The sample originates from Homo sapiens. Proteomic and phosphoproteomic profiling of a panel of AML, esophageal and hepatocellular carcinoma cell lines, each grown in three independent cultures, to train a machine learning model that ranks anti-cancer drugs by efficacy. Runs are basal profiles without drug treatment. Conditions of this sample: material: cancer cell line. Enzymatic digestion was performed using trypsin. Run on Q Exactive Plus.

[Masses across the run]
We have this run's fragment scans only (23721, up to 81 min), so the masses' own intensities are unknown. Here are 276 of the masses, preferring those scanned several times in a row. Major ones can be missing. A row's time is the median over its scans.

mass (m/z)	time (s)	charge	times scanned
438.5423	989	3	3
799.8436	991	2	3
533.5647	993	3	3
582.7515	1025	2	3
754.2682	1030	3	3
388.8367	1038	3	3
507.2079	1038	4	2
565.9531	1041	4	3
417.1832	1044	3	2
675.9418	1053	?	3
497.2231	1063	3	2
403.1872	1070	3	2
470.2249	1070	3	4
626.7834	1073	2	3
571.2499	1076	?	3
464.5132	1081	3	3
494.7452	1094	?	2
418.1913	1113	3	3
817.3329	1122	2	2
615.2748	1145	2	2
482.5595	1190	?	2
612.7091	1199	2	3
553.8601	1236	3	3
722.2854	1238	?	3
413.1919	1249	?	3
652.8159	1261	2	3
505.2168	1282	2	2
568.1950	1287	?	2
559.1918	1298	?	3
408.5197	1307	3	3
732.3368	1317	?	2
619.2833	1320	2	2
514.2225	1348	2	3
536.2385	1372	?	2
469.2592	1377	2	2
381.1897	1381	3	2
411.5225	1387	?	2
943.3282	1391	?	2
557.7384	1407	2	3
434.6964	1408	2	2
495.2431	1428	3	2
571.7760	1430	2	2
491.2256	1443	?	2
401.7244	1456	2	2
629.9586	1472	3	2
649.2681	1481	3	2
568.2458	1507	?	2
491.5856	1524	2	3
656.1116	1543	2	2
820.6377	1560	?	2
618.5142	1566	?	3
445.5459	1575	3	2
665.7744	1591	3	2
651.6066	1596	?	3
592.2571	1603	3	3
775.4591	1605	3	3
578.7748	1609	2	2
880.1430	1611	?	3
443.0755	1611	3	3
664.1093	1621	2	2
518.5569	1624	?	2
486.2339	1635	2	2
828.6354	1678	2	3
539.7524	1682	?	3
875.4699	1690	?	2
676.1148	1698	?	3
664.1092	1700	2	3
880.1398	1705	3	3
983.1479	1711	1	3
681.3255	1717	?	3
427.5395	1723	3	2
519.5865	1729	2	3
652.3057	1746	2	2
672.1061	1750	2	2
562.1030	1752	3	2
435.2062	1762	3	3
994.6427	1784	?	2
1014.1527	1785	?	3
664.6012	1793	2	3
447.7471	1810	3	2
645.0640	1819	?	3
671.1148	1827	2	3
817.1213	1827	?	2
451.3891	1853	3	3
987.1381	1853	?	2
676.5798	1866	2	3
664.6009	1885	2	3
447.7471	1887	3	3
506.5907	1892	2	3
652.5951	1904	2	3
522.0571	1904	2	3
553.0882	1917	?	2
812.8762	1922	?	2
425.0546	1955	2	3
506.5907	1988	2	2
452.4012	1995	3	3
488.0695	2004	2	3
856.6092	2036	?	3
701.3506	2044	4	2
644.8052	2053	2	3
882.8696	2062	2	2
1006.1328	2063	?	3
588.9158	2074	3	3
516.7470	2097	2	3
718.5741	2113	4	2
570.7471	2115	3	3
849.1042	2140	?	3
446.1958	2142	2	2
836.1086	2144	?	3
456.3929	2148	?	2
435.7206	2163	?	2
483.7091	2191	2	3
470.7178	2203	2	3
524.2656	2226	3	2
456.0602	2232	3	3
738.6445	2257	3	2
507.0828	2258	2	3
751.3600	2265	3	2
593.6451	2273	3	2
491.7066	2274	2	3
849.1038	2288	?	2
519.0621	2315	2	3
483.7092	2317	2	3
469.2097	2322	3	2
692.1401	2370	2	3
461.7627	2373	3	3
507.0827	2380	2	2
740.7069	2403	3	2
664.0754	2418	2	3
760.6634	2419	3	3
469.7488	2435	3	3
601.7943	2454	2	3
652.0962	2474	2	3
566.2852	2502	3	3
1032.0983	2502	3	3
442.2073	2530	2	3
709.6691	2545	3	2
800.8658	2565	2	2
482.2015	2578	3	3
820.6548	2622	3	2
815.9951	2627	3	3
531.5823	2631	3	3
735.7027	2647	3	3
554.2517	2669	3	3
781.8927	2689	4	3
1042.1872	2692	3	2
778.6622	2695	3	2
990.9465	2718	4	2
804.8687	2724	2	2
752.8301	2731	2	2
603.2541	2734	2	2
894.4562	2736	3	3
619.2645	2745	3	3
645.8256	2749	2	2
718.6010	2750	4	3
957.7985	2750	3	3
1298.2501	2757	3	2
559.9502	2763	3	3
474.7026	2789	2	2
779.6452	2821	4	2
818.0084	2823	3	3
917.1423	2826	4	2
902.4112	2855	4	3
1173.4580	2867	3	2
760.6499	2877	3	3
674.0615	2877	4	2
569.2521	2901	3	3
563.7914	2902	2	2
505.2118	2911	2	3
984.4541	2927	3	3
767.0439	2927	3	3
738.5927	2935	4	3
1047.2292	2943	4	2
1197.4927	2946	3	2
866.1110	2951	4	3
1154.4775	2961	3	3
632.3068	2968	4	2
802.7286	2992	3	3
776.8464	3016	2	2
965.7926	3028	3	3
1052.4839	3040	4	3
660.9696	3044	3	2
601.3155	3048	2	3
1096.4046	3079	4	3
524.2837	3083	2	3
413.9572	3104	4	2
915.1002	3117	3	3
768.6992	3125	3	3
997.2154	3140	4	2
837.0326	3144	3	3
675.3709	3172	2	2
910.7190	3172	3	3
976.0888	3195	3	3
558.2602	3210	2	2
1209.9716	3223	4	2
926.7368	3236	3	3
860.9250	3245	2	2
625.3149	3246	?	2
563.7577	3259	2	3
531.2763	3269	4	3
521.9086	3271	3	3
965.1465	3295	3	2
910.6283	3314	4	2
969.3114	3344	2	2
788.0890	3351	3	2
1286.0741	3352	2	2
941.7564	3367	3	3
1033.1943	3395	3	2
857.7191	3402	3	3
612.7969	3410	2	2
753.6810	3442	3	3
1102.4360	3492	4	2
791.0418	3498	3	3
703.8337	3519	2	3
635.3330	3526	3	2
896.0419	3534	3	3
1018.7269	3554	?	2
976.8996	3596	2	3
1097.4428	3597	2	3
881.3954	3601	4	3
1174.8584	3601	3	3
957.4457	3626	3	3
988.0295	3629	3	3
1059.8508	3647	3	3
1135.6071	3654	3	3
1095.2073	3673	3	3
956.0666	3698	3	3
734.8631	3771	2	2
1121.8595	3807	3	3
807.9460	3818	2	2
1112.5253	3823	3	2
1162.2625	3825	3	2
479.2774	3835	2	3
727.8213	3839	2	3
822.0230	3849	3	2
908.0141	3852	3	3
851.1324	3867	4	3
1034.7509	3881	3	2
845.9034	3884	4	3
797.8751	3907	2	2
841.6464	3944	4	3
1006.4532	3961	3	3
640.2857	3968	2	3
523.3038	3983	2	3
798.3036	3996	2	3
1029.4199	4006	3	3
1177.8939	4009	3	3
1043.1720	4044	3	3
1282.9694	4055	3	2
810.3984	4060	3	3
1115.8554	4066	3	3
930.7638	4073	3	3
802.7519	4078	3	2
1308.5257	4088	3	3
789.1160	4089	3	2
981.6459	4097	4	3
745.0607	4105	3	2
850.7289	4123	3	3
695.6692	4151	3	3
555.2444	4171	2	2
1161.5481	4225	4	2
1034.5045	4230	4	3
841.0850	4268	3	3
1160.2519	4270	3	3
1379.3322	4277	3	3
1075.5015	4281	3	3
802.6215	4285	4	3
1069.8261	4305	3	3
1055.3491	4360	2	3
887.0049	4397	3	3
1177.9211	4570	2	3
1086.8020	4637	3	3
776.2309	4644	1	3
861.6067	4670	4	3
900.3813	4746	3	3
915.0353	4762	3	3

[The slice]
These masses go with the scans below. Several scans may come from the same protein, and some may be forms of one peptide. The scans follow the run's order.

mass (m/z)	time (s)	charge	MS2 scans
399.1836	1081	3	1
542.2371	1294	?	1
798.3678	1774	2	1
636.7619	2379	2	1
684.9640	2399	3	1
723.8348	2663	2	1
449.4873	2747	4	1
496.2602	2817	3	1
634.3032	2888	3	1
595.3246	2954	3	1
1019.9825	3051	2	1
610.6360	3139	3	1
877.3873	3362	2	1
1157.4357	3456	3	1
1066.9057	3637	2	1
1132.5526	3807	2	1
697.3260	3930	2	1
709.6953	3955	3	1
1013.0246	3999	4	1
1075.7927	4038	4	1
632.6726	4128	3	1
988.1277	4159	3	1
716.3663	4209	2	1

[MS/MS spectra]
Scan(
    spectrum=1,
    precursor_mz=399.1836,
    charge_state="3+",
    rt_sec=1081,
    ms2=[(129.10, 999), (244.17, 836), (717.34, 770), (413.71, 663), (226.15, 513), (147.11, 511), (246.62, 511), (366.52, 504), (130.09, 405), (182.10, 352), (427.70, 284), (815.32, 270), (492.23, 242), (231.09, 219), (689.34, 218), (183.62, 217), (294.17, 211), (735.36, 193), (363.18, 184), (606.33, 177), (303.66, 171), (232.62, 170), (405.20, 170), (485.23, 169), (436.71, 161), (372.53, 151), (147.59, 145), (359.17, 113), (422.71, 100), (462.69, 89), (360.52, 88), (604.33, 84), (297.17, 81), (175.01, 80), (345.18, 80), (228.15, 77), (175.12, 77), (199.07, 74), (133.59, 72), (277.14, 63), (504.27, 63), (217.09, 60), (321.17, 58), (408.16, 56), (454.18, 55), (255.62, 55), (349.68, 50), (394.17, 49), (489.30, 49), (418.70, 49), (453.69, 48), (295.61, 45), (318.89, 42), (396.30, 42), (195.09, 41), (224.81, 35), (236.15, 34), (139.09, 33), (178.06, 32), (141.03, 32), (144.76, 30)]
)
Top hit: HRS[Phospho]EPQHPK
Probability: 99%
Not ruled out: none
Source protein: Pleckstrin homology domain-containing family A member 2 (PLEKHA2, Q9HB19)
Annotation:
y1	147.11
y2	244.17
y5	606.33
b2	294.17
b2^2	147.59
b3^2	231.09
b4^2	295.61
b6	815.32
b6^2	408.16
y1-H2O	129.10
y1-NH3	130.09
y2-H2O	226.15
b2-NH3	277.14
b3-H3PO4^2	182.10
b4-H3PO4	492.23
b4-H3PO4^2	246.62
b6-H3PO4	717.34
b6-H3PO4^2	359.17
b7-H3PO4^2	427.70
p-H3PO4^3	366.52

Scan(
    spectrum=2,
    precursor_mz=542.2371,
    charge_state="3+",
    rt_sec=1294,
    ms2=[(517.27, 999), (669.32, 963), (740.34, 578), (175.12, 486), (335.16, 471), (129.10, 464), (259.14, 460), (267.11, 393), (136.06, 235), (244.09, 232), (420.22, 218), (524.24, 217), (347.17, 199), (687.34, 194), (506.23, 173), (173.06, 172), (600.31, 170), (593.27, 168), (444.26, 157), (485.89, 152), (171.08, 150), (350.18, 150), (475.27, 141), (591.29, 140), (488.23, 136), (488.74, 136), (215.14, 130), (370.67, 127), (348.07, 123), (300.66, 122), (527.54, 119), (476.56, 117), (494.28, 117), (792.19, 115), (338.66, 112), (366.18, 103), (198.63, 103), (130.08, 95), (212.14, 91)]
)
Top hit: HEVSASTQST[Phospho]PASSR
Probability: 90%
Not ruled out: HEVSASTQS[Phospho]TPASSR (confidence 5%)
Source protein: Spectrin beta chain, non-erythrocytic 1 (SPTBN1, Q01082)
Annotation for the first candidate:
y1	175.12
y4	420.22
y5	517.27
y5^2	259.14
b2	267.11
b3	366.18
b5	524.24
y6-H3PO4	600.31
y6-H3PO4^2	300.66
y7-H3PO4	687.34
b5-H2O	506.23
b6-H2O	593.27

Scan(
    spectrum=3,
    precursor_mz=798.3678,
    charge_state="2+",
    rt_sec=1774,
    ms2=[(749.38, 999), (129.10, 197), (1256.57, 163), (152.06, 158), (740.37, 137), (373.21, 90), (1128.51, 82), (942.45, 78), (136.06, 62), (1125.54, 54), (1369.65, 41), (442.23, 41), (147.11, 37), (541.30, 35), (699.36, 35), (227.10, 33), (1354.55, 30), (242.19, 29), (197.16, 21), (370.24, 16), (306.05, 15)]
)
Top hit: KLGAGEGGEASVS[Phospho]PEK
Probability: 98%
Not ruled out: none
Source protein: Treacle protein (TCOF1, Q13428)
Annotation:
y1	147.11
y3	373.21
y14	1354.55
b2	242.19
b4	370.24
y1-H2O	129.10
y4-H3PO4	442.23
y5-H3PO4	541.30
y7-H3PO4	699.36
y10-H3PO4	942.45
y12-H3PO4	1128.51
y14-H3PO4	1256.57
y15-H3PO4	1369.65
b13-H3PO4	1125.54
p-H3PO4^2	749.38
int PE	227.10

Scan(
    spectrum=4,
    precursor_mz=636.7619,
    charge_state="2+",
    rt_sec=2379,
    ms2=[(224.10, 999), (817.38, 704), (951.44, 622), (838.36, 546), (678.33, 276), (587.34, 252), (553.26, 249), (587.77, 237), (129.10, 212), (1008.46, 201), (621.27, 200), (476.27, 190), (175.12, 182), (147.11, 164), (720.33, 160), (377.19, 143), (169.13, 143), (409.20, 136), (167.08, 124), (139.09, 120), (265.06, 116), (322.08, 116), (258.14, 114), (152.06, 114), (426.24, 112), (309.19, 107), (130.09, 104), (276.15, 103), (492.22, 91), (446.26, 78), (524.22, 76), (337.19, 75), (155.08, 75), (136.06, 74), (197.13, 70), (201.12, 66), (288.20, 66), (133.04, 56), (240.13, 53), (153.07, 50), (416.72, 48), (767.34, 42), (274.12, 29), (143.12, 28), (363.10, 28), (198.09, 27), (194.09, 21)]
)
Top hit: S[Phospho]PGLC[Carbamidomethyl]SDSLEK
Probability: 99%
Not ruled out: none
Source protein: Zinc finger protein 318 (ZNF318, Q5VUA4)
Annotation:
y1	147.11
y2	276.15
y4	476.27
y6	678.33
y7	838.36
y8	951.44
y9	1008.46
y10^2	553.26
b2	265.06
b3	322.08
y1-H2O	129.10
y1-NH3	130.09
y2-H2O	258.14
b2-H3PO4	167.08
b3-H3PO4	224.10
b4-H3PO4	337.19
p-H3PO4^2	587.77
int PG	155.08
int SL	201.12
int LC[Carbamidomethyl]	274.12
int C[Carbamidomethyl]SD	363.10
immonium C(cam)	133.04

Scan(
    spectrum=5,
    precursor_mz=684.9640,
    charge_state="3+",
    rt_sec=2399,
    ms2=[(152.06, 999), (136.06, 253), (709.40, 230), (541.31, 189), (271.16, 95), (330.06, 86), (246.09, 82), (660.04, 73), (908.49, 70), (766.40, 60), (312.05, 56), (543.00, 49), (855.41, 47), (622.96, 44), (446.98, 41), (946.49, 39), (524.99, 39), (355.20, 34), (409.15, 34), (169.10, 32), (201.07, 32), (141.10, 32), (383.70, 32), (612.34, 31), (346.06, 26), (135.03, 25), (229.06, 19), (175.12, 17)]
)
Top hit: unknown

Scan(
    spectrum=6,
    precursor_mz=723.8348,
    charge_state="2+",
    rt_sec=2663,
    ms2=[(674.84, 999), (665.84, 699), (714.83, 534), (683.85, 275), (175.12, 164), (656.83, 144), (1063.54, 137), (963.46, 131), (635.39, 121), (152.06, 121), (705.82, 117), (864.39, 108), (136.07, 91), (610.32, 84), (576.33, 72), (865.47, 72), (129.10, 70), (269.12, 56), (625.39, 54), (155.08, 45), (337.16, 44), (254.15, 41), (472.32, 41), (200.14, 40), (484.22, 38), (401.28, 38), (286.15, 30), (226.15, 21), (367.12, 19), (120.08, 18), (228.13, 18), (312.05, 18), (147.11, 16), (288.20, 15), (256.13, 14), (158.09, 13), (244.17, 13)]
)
Top hit: ERS[Phospho]ETEYALLR
Probability: 90%
Not ruled out: ERSET[Phospho]EYALLR (confidence 5%)
Source protein: Germinal center-associated signaling and motility-like protein (GCSAML, Q5JQS6)
Annotation for the first candidate:
y1	175.12
y2	288.20
y3	401.28
y4	472.32
y5	635.39
b2	286.15
y1-NH3	158.09
y9-H3PO4	1063.54
y10-H3PO4^2	610.32
b2-NH3	269.12
b4-H3PO4	484.22
p-H3PO4^2	674.84
p-H2O^2	714.83

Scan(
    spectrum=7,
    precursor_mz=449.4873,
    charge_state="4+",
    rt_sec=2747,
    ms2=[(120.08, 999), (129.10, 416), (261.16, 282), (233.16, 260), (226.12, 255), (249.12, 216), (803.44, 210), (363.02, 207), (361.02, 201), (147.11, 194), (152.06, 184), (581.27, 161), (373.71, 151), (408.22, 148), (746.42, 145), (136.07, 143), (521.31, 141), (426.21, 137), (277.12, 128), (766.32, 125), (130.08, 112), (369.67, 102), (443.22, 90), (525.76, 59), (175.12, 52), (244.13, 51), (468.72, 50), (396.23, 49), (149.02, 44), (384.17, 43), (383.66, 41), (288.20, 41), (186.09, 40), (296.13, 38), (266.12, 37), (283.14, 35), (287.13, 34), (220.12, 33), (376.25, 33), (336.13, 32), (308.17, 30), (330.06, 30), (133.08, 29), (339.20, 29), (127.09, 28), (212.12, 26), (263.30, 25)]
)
Top hit: LFESHAGHLGPQLFNK
Probability: 90%
Not ruled out: none
Source protein: Uroporphyrinogen decarboxylase (UROD, P06132)
Annotation:
y1	147.11
y3	408.22
y4	521.31
y6	746.42
y6^2	373.71
y7	803.44
b2	261.16
y1-H2O	129.10
y1-NH3	130.08
y2-NH3	244.13
a2	233.16
int PQ	226.12
int FE-CO	249.12
int HAG	266.12
int FE	277.12
int GPQ	283.14
int SHA	296.13
int GHL	308.17
int PQL	339.20
immonium F	120.08

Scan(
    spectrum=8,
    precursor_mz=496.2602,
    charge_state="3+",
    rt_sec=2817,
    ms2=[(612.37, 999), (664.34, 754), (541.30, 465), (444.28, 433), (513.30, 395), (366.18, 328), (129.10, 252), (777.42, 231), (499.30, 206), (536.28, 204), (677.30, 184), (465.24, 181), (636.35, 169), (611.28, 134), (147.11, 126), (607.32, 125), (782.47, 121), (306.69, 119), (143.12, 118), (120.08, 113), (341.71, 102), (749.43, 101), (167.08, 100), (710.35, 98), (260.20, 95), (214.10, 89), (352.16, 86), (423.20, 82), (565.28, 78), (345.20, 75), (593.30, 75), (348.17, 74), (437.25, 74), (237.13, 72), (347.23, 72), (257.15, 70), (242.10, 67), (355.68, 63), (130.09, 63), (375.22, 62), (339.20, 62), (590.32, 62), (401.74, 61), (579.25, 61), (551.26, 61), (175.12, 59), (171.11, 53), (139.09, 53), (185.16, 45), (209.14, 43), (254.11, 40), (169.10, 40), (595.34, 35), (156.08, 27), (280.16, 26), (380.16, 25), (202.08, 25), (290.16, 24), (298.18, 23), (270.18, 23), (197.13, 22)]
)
Top hit: KLLAS[Phospho]IAEDYRK
Probability: 75%
Not ruled out: other (confidence 25%)
Source protein: GTPase-activating protein and VPS9 domain-containing protein 1 (GAPVD1, Q14C86), if the peptide is right
Annotation:
y1	147.11
y5	710.35
y5^2	355.68
b5	593.30
b7	777.42
y1-H2O	129.10
y1-NH3	130.09
a7	749.43

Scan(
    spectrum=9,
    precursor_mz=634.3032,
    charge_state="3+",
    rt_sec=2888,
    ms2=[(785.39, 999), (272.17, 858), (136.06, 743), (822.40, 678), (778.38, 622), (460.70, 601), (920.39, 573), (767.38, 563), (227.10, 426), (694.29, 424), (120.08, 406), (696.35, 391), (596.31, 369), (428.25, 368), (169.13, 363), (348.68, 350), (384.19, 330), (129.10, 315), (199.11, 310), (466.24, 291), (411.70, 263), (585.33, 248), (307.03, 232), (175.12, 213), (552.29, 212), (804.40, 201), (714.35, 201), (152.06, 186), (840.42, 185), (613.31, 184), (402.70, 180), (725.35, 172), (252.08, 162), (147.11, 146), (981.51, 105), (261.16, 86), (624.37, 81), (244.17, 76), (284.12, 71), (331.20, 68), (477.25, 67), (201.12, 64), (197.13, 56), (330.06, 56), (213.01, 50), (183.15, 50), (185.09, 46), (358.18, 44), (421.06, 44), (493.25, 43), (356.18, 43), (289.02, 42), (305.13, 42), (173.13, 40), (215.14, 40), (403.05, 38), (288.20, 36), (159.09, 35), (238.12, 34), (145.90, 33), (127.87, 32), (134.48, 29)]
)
Top hit: HSQLFTAPVPEGPTS[Phospho]PR
Probability: 80%
Not ruled out: HSQLFTAPVPEGPT[Phospho]SPR (confidence 20%)
Source protein: Isoform 2 of Rho GTPase-activating protein 22 (ARHGAP22, Q7Z5H3-2) (or a close relative)
Annotation for the first candidate:
y1	175.12
y2	272.17
y6	694.29
y8	920.39
y8^2	460.70
b4	466.24
b5	613.31
b6	714.35
b7	785.39
b9	981.51
y6-H3PO4	596.31
y7-H3PO4	725.35
y8-H3PO4	822.40
y8-H3PO4^2	411.70
b6-H2O	696.35
b6-H2O^2	348.68
b7-H2O	767.38
b7-H2O^2	384.19
int PV-CO	169.13
int PV	197.13
int PT	199.11
int LF	261.16
int PEG	284.12
immonium F	120.08

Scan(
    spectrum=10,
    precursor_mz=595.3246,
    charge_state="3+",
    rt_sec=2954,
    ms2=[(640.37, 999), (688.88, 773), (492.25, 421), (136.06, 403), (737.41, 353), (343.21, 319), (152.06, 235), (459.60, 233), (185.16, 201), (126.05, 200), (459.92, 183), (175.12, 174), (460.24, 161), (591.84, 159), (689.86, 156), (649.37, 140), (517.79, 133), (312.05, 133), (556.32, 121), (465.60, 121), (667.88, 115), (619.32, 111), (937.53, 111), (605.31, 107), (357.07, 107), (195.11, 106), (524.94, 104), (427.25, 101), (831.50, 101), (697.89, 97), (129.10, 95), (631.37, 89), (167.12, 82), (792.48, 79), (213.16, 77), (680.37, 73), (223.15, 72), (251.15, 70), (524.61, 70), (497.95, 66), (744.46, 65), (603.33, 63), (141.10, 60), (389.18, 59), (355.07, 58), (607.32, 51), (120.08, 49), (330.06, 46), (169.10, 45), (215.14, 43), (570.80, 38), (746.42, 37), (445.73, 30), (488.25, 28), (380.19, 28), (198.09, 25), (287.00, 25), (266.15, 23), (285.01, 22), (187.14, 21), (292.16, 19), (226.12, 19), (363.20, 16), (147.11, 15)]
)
Top hit: none found

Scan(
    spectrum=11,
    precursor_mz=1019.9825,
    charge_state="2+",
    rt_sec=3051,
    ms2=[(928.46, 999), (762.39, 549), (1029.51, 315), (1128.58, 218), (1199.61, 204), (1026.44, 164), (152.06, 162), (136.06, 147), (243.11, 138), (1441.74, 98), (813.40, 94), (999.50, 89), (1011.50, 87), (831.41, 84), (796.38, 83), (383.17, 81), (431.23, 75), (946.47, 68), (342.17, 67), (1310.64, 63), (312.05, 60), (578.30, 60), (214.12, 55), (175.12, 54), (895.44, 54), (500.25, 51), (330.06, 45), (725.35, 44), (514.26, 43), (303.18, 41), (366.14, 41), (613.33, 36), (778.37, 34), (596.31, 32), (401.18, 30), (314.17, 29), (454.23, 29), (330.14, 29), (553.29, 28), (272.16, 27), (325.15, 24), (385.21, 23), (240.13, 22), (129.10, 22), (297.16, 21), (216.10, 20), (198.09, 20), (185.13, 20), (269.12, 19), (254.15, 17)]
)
Top hit: VNQSALEAVTPS[Phospho]PSFQQR
Probability: 98%
Not ruled out: none
Source protein: DCC-interacting protein 13-alpha (APPL1, Q9UKG1)
Annotation:
y1	175.12
y2	303.18
y3	431.23
y4	578.30
y6	762.39
y8	1026.44
b2	214.12
b3	342.17
b5	500.25
b6	613.33
b8	813.40
y7-H3PO4	831.41
y8-H3PO4	928.46
y9-H3PO4	1029.51
y10-H3PO4	1128.58
y11-H3PO4	1199.61
y13-H3PO4	1441.74
b3-NH3	325.15
b6-NH3	596.31
b7-NH3	725.35
b8-NH3	796.38
b9-NH3	895.44
int AL	185.13
int QS-H2O	198.09
int QS	216.10
int NQ	243.11
int ALE	314.17
int NQS	330.14
int ALEA	385.21
int NQSA	401.18

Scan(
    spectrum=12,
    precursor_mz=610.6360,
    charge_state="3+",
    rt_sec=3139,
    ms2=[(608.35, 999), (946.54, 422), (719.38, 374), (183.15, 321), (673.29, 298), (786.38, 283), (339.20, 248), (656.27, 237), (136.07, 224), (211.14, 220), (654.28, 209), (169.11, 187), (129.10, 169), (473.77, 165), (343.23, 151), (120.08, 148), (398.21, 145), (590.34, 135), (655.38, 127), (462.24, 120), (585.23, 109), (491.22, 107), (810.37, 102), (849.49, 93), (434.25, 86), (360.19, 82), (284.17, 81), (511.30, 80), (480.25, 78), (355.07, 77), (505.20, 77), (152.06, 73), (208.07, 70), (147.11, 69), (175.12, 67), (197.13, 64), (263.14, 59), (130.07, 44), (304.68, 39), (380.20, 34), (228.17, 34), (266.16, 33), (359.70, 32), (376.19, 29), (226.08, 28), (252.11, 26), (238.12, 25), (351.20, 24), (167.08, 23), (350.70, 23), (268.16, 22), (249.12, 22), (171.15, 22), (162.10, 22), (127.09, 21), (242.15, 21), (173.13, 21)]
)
Top hit: QGSYS[Phospho]PALPLQPLGGHK
Probability: 85%
Not ruled out: QGS[Phospho]YSPALPLQPLGGHK (confidence 15%)
Source protein: Uncharacterized protein C15orf39 (C15orf39, Q6ZRI6)
Annotation for the first candidate:
y1	147.11
y2	284.17
y4	398.21
y5	511.30
y6	608.35
y6^2	304.68
y8	849.49
y9	946.54
y9^2	473.77
y1-H2O	129.10
y2-H2O	266.16
y7-NH3	719.38
y7-NH3^2	360.19
b5-H3PO4	505.20
b7-H3PO4	673.29
b8-H3PO4	786.38
int LP-CO	183.15
int LP	211.14
int LQ	242.15
int GGH	252.11
int PLG	268.16
int PLQ	339.20
int PLGGH	462.24
immonium Y	136.07

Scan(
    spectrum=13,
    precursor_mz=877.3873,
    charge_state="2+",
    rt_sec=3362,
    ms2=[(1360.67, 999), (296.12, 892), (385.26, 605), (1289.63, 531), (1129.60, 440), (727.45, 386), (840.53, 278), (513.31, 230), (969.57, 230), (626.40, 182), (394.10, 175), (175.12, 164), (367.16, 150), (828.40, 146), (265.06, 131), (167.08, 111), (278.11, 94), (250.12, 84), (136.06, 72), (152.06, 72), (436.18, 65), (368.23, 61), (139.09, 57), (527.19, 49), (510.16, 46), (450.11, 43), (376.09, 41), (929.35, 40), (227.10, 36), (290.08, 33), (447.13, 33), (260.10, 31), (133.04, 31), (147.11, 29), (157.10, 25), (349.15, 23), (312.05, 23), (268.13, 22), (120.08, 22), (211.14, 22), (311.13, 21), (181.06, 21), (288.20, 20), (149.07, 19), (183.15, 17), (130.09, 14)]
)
Top hit: S[Phospho]PEAC[Carbamidomethyl]C[Carbamidomethyl]ELTLQPLR
Probability: 99%
Not ruled out: none
Source protein: Uroporphyrinogen decarboxylase (UROD, P06132)
Annotation:
y1	175.12
y2	288.20
y3	385.26
y4	513.31
y5	626.40
y6	727.45
y7	840.53
y8	969.57
y9	1129.60
y10	1289.63
y11	1360.67
b2	265.06
b3	394.10
y3-NH3	368.23
b2-H3PO4	167.08
b3-H3PO4	296.12
b3-H2O	376.09
b4-H3PO4	367.16
b4-H2O	447.13
b5-H3PO4	527.19
b8-H3PO4	929.35
p-H3PO4^2	828.40
int PL-CO	183.15
int PL	211.14
int PE	227.10
int C[Carbamidomethyl]E	290.08
int C[Carbamidomethyl]C[Carbamidomethyl]E	450.11
immonium C(cam)	133.04

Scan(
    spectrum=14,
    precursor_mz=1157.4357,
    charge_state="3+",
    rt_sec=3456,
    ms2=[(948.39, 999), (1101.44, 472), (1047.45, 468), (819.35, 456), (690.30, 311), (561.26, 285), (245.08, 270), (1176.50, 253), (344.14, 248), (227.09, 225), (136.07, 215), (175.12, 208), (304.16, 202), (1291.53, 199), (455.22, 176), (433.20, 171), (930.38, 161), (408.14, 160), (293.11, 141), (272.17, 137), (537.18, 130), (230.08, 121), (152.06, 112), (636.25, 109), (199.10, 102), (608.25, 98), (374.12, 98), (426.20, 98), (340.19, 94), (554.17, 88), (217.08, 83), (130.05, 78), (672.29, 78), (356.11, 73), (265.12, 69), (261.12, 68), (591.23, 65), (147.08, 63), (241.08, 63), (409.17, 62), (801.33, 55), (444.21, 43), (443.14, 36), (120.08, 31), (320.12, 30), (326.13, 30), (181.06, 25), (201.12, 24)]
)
Top hit: YEDEVFGDSEPELDEES[Phospho]EDEVEEEQEER
Probability: 95%
Not ruled out: none
Source protein: Ras GTPase-activating protein-binding protein 2 (G3BP2, Q9UN86)
Annotation:
y1	175.12
y2	304.16
y3	433.20
y4	561.26
y5	690.30
y6	819.35
y7	948.39
y8	1047.45
y9	1176.50
y10	1291.53
b2	293.11
b3	408.14
b4	537.18
b5	636.25
y5-H2O	672.29
y7-H2O	930.38
y18-H3PO4^2	1101.44
a2	265.12
a5	608.25
int SE	217.08
int ED	245.08
int FGD	320.12
int DEV-H2O	326.13
int PEL	340.19
int DEV	344.14
int EDE-H2O	356.11
int EDE	374.12
immonium F	120.08

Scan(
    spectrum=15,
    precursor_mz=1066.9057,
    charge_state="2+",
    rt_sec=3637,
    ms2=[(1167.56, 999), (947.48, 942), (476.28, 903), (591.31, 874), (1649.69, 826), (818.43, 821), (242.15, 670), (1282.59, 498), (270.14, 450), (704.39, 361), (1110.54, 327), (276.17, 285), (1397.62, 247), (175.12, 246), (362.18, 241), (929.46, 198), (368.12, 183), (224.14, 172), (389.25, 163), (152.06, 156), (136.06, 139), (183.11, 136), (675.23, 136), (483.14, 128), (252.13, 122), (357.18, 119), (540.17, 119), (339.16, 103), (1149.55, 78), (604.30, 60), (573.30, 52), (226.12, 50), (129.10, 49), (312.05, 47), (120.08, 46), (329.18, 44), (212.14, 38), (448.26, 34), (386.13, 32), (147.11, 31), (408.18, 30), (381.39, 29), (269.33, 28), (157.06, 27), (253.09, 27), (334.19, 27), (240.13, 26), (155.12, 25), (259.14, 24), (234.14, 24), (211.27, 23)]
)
Top hit: SS[Phospho]LSS[Phospho]NDDGYENIDSLTR
Probability: 75%
Not ruled out: SSLS[Phospho]S[Phospho]NDDGYENIDSLTR (confidence 10%); S[Phospho]SLSS[Phospho]NDDGYENIDSLTR (confidence 5%); SS[Phospho]LS[Phospho]SNDDGYENIDSLTR (confidence 5%)
Source protein: Germinal center-associated signaling and motility-like protein (GCSAML, Q5JQS6)
Annotation for the first candidate:
y1	175.12
y2	276.17
y3	389.25
y4	476.28
y5	591.31
y6	704.39
y7	818.43
y8	947.48
y9	1110.54
y10	1167.56
y11	1282.59
y12	1397.62
b3	368.12
y2-NH3	259.14
y5-H2O	573.30
y8-H2O	929.46
y10-H2O	1149.55
b2-H3PO4	157.06
b3-H3PO4	270.14
b4-H3PO4	357.18

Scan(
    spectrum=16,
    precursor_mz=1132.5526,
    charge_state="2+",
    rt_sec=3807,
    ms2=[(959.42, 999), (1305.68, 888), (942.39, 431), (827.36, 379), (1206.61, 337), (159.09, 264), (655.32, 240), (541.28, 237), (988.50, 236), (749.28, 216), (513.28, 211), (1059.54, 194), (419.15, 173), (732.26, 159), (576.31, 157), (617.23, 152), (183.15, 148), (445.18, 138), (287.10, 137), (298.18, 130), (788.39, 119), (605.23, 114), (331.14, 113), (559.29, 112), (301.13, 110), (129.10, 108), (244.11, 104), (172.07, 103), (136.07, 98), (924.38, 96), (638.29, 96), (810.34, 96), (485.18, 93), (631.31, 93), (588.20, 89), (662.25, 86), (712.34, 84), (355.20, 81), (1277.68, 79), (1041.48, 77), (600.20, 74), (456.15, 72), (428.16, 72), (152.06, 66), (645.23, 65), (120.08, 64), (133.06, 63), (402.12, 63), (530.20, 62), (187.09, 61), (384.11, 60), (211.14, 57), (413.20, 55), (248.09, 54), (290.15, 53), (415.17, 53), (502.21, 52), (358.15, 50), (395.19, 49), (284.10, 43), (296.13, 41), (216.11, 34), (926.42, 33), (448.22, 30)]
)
Top hit: KIGYNPDTVAFVPISGWNGDN
Probability: 99%
Not ruled out: none
Source protein: Elongation factor 1-alpha 1 (EEF1A1, P68104) (or a close relative)
Annotation:
y1	133.06
y2	248.09
y4	419.15
y5	605.23
y6	662.25
y7	749.28
y9	959.42
b5	576.31
b7	788.39
b9	988.50
b10	1059.54
b11	1206.61
b12	1305.68
y3-H2O	287.10
y4-NH3	402.12
y5-NH3	588.20
y6-NH3	645.23
y7-NH3	732.26
y9-NH3	942.39
b5-NH3	559.29
a12	1277.68
int NG	172.07
int PI-CO	183.15
int PI	211.14
int GW	244.11
int PIS	298.18
int WN	301.13
int SGW	331.14
int PISG	355.20
int GWN	358.15
int PDTV	413.20
int GWNG	415.17
int SGWN	445.18
int IGYN	448.22
int PISGW	541.28
int PDTVAF	631.31
int PISGWN	655.32
immonium F	120.08
immonium W	159.09

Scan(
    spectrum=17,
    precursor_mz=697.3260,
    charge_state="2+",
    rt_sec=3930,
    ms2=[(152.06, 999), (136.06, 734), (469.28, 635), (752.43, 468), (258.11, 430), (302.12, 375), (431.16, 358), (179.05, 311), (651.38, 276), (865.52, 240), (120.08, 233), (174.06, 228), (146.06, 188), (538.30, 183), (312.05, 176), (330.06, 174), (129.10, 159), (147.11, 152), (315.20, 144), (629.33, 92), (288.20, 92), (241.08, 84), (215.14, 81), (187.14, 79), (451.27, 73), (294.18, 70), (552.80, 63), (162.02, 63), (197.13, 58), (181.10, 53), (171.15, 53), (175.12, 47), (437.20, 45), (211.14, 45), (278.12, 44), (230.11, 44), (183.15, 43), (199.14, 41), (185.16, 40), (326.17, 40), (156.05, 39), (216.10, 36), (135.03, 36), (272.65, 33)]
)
Top hit: [Acetyl]-MQELTLS[Phospho]PGPAK
Probability: 99%
Not ruled out: none
Source protein: Isoform 2 of N-alpha-acetyltransferase 80 (NAA80, Q93015-2)
Annotation:
y1	147.11
y3	315.20
y5	469.28
b1	174.06
b2	302.12
b3	431.16
y1-H2O	129.10
y6-H3PO4	538.30
y7-H3PO4	651.38
y8-H3PO4	752.43
y9-H3PO4	865.52
a1	146.06
int LT-CO	187.14
int LT-H2O	197.13
int LT	215.14
int QE-CO	230.11
int QE	258.11

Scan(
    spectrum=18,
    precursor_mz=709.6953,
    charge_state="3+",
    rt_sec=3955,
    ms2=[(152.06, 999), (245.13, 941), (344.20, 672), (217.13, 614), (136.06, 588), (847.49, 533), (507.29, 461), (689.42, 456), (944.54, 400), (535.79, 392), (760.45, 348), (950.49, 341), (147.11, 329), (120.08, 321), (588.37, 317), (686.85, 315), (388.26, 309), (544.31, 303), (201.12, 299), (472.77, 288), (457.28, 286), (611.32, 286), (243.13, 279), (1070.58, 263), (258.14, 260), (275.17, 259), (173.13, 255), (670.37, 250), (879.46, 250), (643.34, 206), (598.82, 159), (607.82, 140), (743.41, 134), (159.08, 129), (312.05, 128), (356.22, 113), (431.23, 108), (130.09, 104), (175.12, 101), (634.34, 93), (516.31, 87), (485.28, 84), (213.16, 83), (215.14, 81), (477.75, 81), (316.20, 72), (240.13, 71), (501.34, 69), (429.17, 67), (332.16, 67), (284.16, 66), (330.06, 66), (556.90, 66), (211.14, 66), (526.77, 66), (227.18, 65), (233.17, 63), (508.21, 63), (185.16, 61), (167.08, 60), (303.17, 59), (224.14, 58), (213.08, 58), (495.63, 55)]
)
Top hit: LSPFVLSAGSGS[Phospho]PSATSILQK
Probability: 95%
Not ruled out: none
Source protein: Synergin gamma (SYNRG, Q9UMZ2)
Annotation:
y1	147.11
y2	275.17
y3	388.26
y4	501.34
y5	588.37
y6	689.42
y7	760.45
y8	847.49
y9	944.54
y9^2	472.77
b2	201.12
b5	544.31
y1-NH3	130.09
y2-NH3	258.14
y10-H3PO4^2	507.29
y11-H3PO4	1070.58
y11-H3PO4^2	535.79
y13-H3PO4^2	607.82
y14-H3PO4^2	643.34
y15-H3PO4^2	686.85
y16-H3PO4^2	743.41
a2	173.13
int VL-CO	185.16
int VL	213.16
int PF-CO	217.13
int IL	227.18
int PF	245.13
int SPF	332.16
int PFV	344.20
int SPFV	431.23
int PFVL	457.28
immonium F	120.08
Another precursor seems to contribute: LELLAAYEEVIR (2+, m/z 709.90): y1 175.12, b2 243.13, b3 356.22, y4 516.31, y7 879.46, y8 950.49

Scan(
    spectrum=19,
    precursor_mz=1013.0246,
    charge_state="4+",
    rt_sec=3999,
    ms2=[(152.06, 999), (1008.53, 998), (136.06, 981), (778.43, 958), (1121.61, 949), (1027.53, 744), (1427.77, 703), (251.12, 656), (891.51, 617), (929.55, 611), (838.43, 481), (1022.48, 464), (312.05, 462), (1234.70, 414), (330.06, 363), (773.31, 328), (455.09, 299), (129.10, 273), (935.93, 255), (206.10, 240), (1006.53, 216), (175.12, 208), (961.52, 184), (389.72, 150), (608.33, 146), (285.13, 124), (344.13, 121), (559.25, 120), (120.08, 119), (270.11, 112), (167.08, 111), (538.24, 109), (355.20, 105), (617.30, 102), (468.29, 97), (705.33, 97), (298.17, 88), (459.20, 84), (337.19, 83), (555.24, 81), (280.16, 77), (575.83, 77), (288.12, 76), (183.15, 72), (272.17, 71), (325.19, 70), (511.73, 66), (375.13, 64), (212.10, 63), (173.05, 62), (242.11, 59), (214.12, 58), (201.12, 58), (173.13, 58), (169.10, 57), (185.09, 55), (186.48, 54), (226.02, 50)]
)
Top hit: MFPMDSKPSLLNPTGSILVSS[Phospho]PLKPNPLDLPQLQHR at M+1
Probability: 40%
Not ruled out: MFPMDSKPSLLNPTGSILVS[Phospho]SPLKPNPLDLPQLQHR at M+1 (confidence 15%); other (confidence 45%)
Source protein: Nuclear receptor corepressor 1 (NCOR1, O75376), if the peptide is right
Annotation for the first candidate:
y1	175.12
y6	778.43
y6^2	389.72
y7	891.51
y8	1006.53
y12	1427.77
y17-H3PO4^2	961.52
b10-NH3^2	559.25
a2	251.12
int PSL-H2O	280.16
int PSL	298.17
int LNP	325.19
int PMD	344.13
immonium F	120.08

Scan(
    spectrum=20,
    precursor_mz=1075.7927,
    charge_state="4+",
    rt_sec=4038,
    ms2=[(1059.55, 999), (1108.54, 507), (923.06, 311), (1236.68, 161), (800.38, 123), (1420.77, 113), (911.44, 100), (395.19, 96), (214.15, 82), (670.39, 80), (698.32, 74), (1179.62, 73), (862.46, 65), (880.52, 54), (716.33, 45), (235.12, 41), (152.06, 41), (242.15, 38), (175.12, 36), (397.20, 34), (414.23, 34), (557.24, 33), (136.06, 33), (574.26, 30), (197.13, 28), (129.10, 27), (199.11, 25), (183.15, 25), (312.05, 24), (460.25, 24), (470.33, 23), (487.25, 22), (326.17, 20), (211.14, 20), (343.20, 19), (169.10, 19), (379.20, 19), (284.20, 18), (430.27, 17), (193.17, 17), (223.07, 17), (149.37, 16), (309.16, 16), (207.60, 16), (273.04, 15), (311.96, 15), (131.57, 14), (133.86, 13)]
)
Top hit: QLTAC[Carbamidomethyl]PELPHNVQEILGLAPPAEPHS[Phospho]PSPTASPLPLSPTR
Probability: 75%
Not ruled out: QLTAC[Carbamidomethyl]PELPHNVQEILGLAPPAEPHSPS[Phospho]PTASPLPLSPTR (confidence 10%); other (confidence 15%)
Source protein: TBC1 domain family member 17 (TBC1D17, Q9HA65)
Annotation for the first candidate:
y1	175.12
y4	460.25
y6	670.39
y8	880.52
y12	1236.68
y14	1420.77
y17^2	911.44
y21^2	1108.54
b2	242.15
b3	343.20
b4	414.23
b5	574.26
y17-H3PO4^2	862.46
y21-H3PO4^2	1059.55
b3-NH3	326.17
b4-NH3	397.20
b5-NH3	557.24
b14-H2O^2	800.38
a2	214.15
int AP	169.10
int LP-CO	183.15
int PT	199.11
int LP	211.14
int PH	235.12
int ILG	284.20
int PPAE	395.19

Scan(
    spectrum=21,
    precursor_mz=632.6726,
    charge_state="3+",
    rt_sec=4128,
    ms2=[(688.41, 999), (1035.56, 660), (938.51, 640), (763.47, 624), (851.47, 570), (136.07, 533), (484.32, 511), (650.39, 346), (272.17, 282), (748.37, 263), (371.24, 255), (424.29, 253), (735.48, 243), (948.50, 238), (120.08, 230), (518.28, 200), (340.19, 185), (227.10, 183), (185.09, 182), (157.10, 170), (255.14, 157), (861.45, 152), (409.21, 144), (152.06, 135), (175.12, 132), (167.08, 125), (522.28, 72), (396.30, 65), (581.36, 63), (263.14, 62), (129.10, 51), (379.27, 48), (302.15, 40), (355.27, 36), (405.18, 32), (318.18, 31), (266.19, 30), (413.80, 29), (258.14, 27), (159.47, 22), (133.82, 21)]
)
Top hit: KLS[Phospho]LPEIPSYGFLVPR
Probability: 99%
Not ruled out: none
Source protein: Cas scaffolding protein family member 4 (CASS4, Q9NQ75)
Annotation:
y1	175.12
y2	272.17
y3	371.24
y4	484.32
y6	688.41
y7	851.47
y8	938.51
y9	1035.56
y9^2	518.28
b6	748.37
b7	861.45
y2-NH3	255.14
b4-H3PO4	424.29
b6-H3PO4	650.39
b7-H3PO4	763.47
int PS-CO	157.10
int PS-H2O	167.08
int PS	185.09
int PE	227.10
int GFL	318.18
int LPE	340.19
int PSYG	405.18
immonium F	120.08
immonium Y	136.07

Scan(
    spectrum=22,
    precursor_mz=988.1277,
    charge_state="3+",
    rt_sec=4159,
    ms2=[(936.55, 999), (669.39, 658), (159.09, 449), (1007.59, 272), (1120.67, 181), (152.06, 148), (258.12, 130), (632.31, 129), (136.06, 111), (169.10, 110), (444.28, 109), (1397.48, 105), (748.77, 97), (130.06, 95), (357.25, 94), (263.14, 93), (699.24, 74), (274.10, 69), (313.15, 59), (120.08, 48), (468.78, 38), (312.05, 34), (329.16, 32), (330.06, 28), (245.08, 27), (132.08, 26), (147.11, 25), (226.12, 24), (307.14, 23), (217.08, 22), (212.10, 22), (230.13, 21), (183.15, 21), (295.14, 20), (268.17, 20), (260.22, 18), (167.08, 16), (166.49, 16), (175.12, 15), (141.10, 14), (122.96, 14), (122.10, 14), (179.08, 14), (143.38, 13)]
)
Top hit: SGEVDATS[Phospho]DQEESVAWALAPAVPQSPLK
Probability: 35%
Not ruled out: SGEVDAT[Phospho]SDQEESVAWALAPAVPQSPLK (confidence 25%); SGEVDATSDQEES[Phospho]VAWALAPAVPQSPLK (confidence 25%); other (confidence 15%)
Source protein: Holliday junction recognition protein (HJURP, Q8NCD3)
Annotation for the first candidate:
y1	147.11
y3	357.25
y4	444.28
y6	669.39
y9	936.55
y9^2	468.78
y10	1007.59
y11	1120.67
b3	274.10
b13-H2O	1397.48
int AP-CO	141.10
int AP	169.10
int ES	217.08
int PQ	226.12
int AW-CO	230.13
int AW	258.12
int PAV	268.17
int PQS-H2O	295.14
int PQS	313.15
immonium W	159.09

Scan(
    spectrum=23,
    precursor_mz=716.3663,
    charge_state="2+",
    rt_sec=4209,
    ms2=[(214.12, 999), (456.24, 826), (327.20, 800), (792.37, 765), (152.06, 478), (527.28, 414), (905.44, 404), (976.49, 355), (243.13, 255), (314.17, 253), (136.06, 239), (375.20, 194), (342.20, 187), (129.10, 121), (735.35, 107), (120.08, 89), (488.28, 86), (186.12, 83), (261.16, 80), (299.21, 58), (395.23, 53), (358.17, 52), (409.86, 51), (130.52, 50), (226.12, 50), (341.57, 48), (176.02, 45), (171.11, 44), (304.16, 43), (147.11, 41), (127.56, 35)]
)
Top hit: [Carbamyl]-AVLEALGSC[Carbamidomethyl]LNNK
Probability: 90%
Not ruled out: none
Source protein: Serine hydroxymethyltransferase, cytosolic (SHMT1, P34896)
Annotation:
y1	147.11
y2	261.16
y3	375.20
y4	488.28
y6	735.35
y7	792.37
y8	905.44
y9	976.49
b2	214.12
b3	327.20
b4	456.24
b5	527.28
y1-H2O	129.10
y3-NH3	358.17
a2	186.12
a3	299.21
int LG	171.11
int LE	243.13
int LEA	314.17
int VLE	342.20

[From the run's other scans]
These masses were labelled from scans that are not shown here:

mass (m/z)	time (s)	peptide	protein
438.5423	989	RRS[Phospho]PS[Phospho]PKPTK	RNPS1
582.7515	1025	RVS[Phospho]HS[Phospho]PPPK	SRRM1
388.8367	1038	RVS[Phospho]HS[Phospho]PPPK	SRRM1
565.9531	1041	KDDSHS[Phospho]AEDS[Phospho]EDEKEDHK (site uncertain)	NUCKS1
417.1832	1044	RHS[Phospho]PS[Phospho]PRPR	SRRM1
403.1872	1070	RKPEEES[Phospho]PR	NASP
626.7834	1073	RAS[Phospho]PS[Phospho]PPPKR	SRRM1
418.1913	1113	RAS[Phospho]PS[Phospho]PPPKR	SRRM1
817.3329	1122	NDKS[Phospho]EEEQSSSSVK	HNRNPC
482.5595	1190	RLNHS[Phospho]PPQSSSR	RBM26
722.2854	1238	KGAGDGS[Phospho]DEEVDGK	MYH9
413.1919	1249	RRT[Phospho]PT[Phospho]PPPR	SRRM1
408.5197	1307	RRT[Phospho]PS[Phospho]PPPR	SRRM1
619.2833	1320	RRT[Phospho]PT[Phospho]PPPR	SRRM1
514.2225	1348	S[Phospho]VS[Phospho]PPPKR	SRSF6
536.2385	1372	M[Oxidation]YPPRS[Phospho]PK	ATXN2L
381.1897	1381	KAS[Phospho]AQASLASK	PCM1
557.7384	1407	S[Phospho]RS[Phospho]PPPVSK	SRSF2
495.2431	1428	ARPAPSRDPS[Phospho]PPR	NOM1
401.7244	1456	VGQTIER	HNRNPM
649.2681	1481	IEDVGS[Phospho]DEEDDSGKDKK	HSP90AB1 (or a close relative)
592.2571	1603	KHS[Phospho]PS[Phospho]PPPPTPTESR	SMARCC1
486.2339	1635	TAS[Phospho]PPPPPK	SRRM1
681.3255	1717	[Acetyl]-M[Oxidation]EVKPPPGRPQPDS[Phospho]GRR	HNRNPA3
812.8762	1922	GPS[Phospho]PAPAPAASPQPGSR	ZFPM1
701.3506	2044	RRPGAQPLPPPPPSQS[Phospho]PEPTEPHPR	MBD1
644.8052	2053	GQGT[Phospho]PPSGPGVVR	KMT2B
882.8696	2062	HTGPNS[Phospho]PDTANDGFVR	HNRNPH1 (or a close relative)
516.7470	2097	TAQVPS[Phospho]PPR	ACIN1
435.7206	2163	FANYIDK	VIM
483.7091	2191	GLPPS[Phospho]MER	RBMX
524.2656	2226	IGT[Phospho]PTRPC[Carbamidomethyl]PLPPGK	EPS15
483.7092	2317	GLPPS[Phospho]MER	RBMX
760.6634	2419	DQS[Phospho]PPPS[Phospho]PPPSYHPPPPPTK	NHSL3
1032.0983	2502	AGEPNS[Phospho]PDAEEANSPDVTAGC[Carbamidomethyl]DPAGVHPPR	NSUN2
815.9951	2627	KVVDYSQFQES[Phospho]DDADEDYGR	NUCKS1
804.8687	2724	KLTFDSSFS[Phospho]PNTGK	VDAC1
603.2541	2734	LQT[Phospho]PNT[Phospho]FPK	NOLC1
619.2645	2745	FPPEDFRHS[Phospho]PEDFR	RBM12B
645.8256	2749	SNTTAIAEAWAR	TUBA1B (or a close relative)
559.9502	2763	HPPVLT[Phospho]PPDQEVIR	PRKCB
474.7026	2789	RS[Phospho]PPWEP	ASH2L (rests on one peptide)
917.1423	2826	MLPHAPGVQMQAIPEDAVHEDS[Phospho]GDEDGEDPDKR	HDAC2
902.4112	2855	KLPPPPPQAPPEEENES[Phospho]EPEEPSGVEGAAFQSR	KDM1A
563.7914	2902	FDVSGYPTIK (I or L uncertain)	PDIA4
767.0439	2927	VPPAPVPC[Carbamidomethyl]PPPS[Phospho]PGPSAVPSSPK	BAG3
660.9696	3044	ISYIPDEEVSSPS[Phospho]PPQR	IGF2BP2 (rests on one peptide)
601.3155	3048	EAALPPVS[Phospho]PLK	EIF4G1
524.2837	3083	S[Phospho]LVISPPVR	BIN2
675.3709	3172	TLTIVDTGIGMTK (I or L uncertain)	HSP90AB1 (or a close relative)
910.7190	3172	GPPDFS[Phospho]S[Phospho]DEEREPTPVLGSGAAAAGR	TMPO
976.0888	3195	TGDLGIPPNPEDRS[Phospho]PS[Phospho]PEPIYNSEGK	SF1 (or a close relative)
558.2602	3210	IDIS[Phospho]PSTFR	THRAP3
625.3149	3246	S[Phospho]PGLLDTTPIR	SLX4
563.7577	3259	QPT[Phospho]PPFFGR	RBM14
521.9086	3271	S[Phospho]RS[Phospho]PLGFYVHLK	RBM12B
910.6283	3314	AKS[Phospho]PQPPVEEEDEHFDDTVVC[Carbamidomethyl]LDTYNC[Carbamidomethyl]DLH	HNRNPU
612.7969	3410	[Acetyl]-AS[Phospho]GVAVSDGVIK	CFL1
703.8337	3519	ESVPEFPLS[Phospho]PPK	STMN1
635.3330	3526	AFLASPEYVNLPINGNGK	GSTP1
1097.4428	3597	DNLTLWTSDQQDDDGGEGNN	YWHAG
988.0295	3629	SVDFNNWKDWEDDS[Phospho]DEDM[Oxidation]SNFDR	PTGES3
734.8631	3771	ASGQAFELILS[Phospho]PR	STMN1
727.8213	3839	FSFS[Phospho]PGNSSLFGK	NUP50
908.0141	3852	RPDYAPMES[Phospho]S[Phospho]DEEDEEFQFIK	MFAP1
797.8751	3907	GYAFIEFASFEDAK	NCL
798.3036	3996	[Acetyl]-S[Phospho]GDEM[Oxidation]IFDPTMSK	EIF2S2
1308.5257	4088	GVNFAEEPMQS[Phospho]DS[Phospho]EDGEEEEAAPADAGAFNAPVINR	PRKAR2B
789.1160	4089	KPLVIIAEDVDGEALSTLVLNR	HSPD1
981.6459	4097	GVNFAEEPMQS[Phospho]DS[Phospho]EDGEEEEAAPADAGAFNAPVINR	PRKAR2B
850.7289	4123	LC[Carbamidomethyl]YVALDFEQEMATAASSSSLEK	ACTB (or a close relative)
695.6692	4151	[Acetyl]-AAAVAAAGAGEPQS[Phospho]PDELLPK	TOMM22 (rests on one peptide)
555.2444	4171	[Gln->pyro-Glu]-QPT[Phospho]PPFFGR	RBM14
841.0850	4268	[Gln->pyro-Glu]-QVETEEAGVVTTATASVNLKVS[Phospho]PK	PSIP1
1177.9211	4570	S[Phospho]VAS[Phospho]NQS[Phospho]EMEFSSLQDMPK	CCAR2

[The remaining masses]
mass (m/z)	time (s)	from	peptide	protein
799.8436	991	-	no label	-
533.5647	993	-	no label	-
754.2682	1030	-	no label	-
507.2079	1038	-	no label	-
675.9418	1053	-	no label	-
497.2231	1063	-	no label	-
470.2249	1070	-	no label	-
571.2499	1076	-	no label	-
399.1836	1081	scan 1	HRS[Phospho]EPQHPK	PLEKHA2
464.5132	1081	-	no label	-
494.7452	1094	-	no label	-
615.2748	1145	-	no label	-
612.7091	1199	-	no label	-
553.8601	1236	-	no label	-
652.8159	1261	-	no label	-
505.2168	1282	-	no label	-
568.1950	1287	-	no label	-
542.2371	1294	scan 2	HEVSASTQST[Phospho]PASSR (site uncertain)	SPTBN1
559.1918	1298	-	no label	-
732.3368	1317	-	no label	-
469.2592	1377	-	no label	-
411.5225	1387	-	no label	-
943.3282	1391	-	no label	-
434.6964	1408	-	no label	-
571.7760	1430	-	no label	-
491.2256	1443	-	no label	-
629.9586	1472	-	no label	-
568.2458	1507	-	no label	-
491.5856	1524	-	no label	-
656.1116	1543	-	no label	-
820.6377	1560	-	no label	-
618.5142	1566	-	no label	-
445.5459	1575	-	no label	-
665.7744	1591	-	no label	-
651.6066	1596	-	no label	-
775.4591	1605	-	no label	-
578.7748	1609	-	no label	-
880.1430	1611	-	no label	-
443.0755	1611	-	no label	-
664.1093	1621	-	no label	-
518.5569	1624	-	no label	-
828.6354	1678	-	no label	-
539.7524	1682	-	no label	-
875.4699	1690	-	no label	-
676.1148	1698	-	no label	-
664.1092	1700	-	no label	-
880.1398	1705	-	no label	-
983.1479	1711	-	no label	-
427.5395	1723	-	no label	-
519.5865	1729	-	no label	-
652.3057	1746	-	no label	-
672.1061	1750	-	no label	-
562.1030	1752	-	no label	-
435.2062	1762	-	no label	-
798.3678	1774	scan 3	KLGAGEGGEASVS[Phospho]PEK	TCOF1
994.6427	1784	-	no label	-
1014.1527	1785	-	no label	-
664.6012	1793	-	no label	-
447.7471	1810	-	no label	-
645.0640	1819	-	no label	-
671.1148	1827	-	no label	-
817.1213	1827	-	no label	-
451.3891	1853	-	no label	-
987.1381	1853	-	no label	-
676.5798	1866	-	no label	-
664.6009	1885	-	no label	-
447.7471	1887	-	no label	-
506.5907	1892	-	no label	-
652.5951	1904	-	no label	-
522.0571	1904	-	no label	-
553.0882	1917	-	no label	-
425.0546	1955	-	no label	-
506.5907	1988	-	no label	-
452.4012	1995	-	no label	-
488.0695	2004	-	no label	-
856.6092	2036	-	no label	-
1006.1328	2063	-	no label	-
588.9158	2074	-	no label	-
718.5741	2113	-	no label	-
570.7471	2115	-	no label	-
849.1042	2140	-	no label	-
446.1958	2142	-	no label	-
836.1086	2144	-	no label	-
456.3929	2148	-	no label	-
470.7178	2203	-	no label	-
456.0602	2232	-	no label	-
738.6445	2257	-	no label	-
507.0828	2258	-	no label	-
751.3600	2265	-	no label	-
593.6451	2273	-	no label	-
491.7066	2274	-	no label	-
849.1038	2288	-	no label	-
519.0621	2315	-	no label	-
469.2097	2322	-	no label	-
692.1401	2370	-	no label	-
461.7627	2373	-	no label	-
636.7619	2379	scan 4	S[Phospho]PGLC[Carbamidomethyl]SDSLEK	ZNF318
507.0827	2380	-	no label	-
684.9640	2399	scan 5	no label	-
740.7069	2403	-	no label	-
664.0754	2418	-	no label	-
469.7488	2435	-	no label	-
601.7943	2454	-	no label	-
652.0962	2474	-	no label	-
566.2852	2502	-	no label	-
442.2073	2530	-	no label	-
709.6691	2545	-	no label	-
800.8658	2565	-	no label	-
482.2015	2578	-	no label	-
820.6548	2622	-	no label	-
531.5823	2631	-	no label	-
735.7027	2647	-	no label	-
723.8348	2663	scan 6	ERS[Phospho]ETEYALLR (site uncertain)	GCSAML
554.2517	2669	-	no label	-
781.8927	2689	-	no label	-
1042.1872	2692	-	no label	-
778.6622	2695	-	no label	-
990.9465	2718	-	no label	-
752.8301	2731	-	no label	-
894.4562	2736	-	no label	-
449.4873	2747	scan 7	LFESHAGHLGPQLFNK	UROD
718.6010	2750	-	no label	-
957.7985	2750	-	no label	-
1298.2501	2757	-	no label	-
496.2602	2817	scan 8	KLLAS[Phospho]IAEDYRK (uncertain)	GAPVD1, if the peptide is right
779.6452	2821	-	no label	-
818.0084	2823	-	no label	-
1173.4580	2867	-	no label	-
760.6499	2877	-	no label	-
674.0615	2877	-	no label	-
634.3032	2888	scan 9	HSQLFTAPVPEGPTS[Phospho]PR (site uncertain)	ARHGAP22 (or a close relative)
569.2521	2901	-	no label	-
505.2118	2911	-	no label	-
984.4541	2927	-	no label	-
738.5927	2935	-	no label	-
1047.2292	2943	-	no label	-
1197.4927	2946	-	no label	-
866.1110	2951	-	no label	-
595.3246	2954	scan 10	no label	-
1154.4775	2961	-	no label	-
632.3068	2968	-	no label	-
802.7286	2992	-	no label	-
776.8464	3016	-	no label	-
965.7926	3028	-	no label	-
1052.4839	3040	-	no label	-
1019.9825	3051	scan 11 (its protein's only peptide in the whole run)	VNQSALEAVTPS[Phospho]PSFQQR	APPL1 (rests on one peptide)
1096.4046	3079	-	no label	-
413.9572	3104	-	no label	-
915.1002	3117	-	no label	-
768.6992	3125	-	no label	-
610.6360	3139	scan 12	QGSYS[Phospho]PALPLQPLGGHK (site uncertain)	C15orf39
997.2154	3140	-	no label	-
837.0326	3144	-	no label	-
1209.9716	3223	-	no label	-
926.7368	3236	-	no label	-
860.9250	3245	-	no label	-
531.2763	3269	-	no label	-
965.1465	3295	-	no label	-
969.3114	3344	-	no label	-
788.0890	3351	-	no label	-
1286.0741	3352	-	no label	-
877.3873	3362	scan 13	S[Phospho]PEAC[Carbamidomethyl]C[Carbamidomethyl]ELTLQPLR	UROD
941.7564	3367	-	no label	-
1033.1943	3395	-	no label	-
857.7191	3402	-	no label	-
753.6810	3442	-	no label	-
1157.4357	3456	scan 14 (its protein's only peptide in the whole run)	YEDEVFGDSEPELDEES[Phospho]EDEVEEEQEER	G3BP2 (rests on one peptide)
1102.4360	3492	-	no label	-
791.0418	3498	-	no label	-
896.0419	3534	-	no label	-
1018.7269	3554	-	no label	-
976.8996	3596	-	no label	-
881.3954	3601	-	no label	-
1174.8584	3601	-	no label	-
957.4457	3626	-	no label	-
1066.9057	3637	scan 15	SS[Phospho]LSS[Phospho]NDDGYENIDSLTR (site uncertain)	GCSAML
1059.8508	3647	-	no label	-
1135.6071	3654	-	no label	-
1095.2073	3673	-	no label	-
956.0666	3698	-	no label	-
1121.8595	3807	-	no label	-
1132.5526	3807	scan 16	KIGYNPDTVAFVPISGWNGDN	EEF1A1 (or a close relative)
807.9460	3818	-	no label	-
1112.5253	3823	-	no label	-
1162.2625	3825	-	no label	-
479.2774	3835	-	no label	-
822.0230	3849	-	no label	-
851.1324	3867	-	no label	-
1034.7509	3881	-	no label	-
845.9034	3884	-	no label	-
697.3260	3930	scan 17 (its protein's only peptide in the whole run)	[Acetyl]-MQELTLS[Phospho]PGPAK	NAA80 (rests on one peptide)
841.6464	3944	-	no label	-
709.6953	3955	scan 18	LSPFVLSAGSGS[Phospho]PSATSILQK	SYNRG
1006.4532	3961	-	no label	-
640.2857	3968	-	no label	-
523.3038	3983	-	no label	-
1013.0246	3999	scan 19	MFPMDSKPSLLNPTGSILVSS[Phospho]PLKPNPLDLPQLQHR at M+1 (only a guess)	NCOR1, if the peptide is right
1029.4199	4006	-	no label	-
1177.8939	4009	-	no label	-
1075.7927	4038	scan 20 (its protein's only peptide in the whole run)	QLTAC[Carbamidomethyl]PELPHNVQEILGLAPPAEPHS[Phospho]PSPTASPLPLSPTR (site uncertain)	TBC1D17 (rests on one peptide)
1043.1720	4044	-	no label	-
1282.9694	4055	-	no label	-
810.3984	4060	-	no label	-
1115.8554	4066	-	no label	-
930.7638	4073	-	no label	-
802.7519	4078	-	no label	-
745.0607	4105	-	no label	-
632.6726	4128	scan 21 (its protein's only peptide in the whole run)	KLS[Phospho]LPEIPSYGFLVPR	CASS4 (rests on one peptide)
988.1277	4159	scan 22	SGEVDATS[Phospho]DQEESVAWALAPAVPQSPLK (site uncertain)	HJURP
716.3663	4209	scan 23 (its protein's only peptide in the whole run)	[Carbamyl]-AVLEALGSC[Carbamidomethyl]LNNK	SHMT1 (rests on one peptide)
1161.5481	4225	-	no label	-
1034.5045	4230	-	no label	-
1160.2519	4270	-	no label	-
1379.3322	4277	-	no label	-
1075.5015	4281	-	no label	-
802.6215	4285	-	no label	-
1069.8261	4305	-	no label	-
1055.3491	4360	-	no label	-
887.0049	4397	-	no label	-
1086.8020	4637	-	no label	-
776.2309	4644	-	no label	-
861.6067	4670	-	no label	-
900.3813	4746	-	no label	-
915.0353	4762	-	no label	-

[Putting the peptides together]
- Scans 6 and 15: 2 peptides of Germinal center-associated signaling and motility-like protein (GCSAML, Q5JQS6). These scans cover residues 80-97 and 104-114 of its 135 residues.
- Scans 7 and 13: 2 peptides of Uroporphyrinogen decarboxylase (UROD, P06132). These scans cover residues 61-74 and 216-231 of its 367 residues.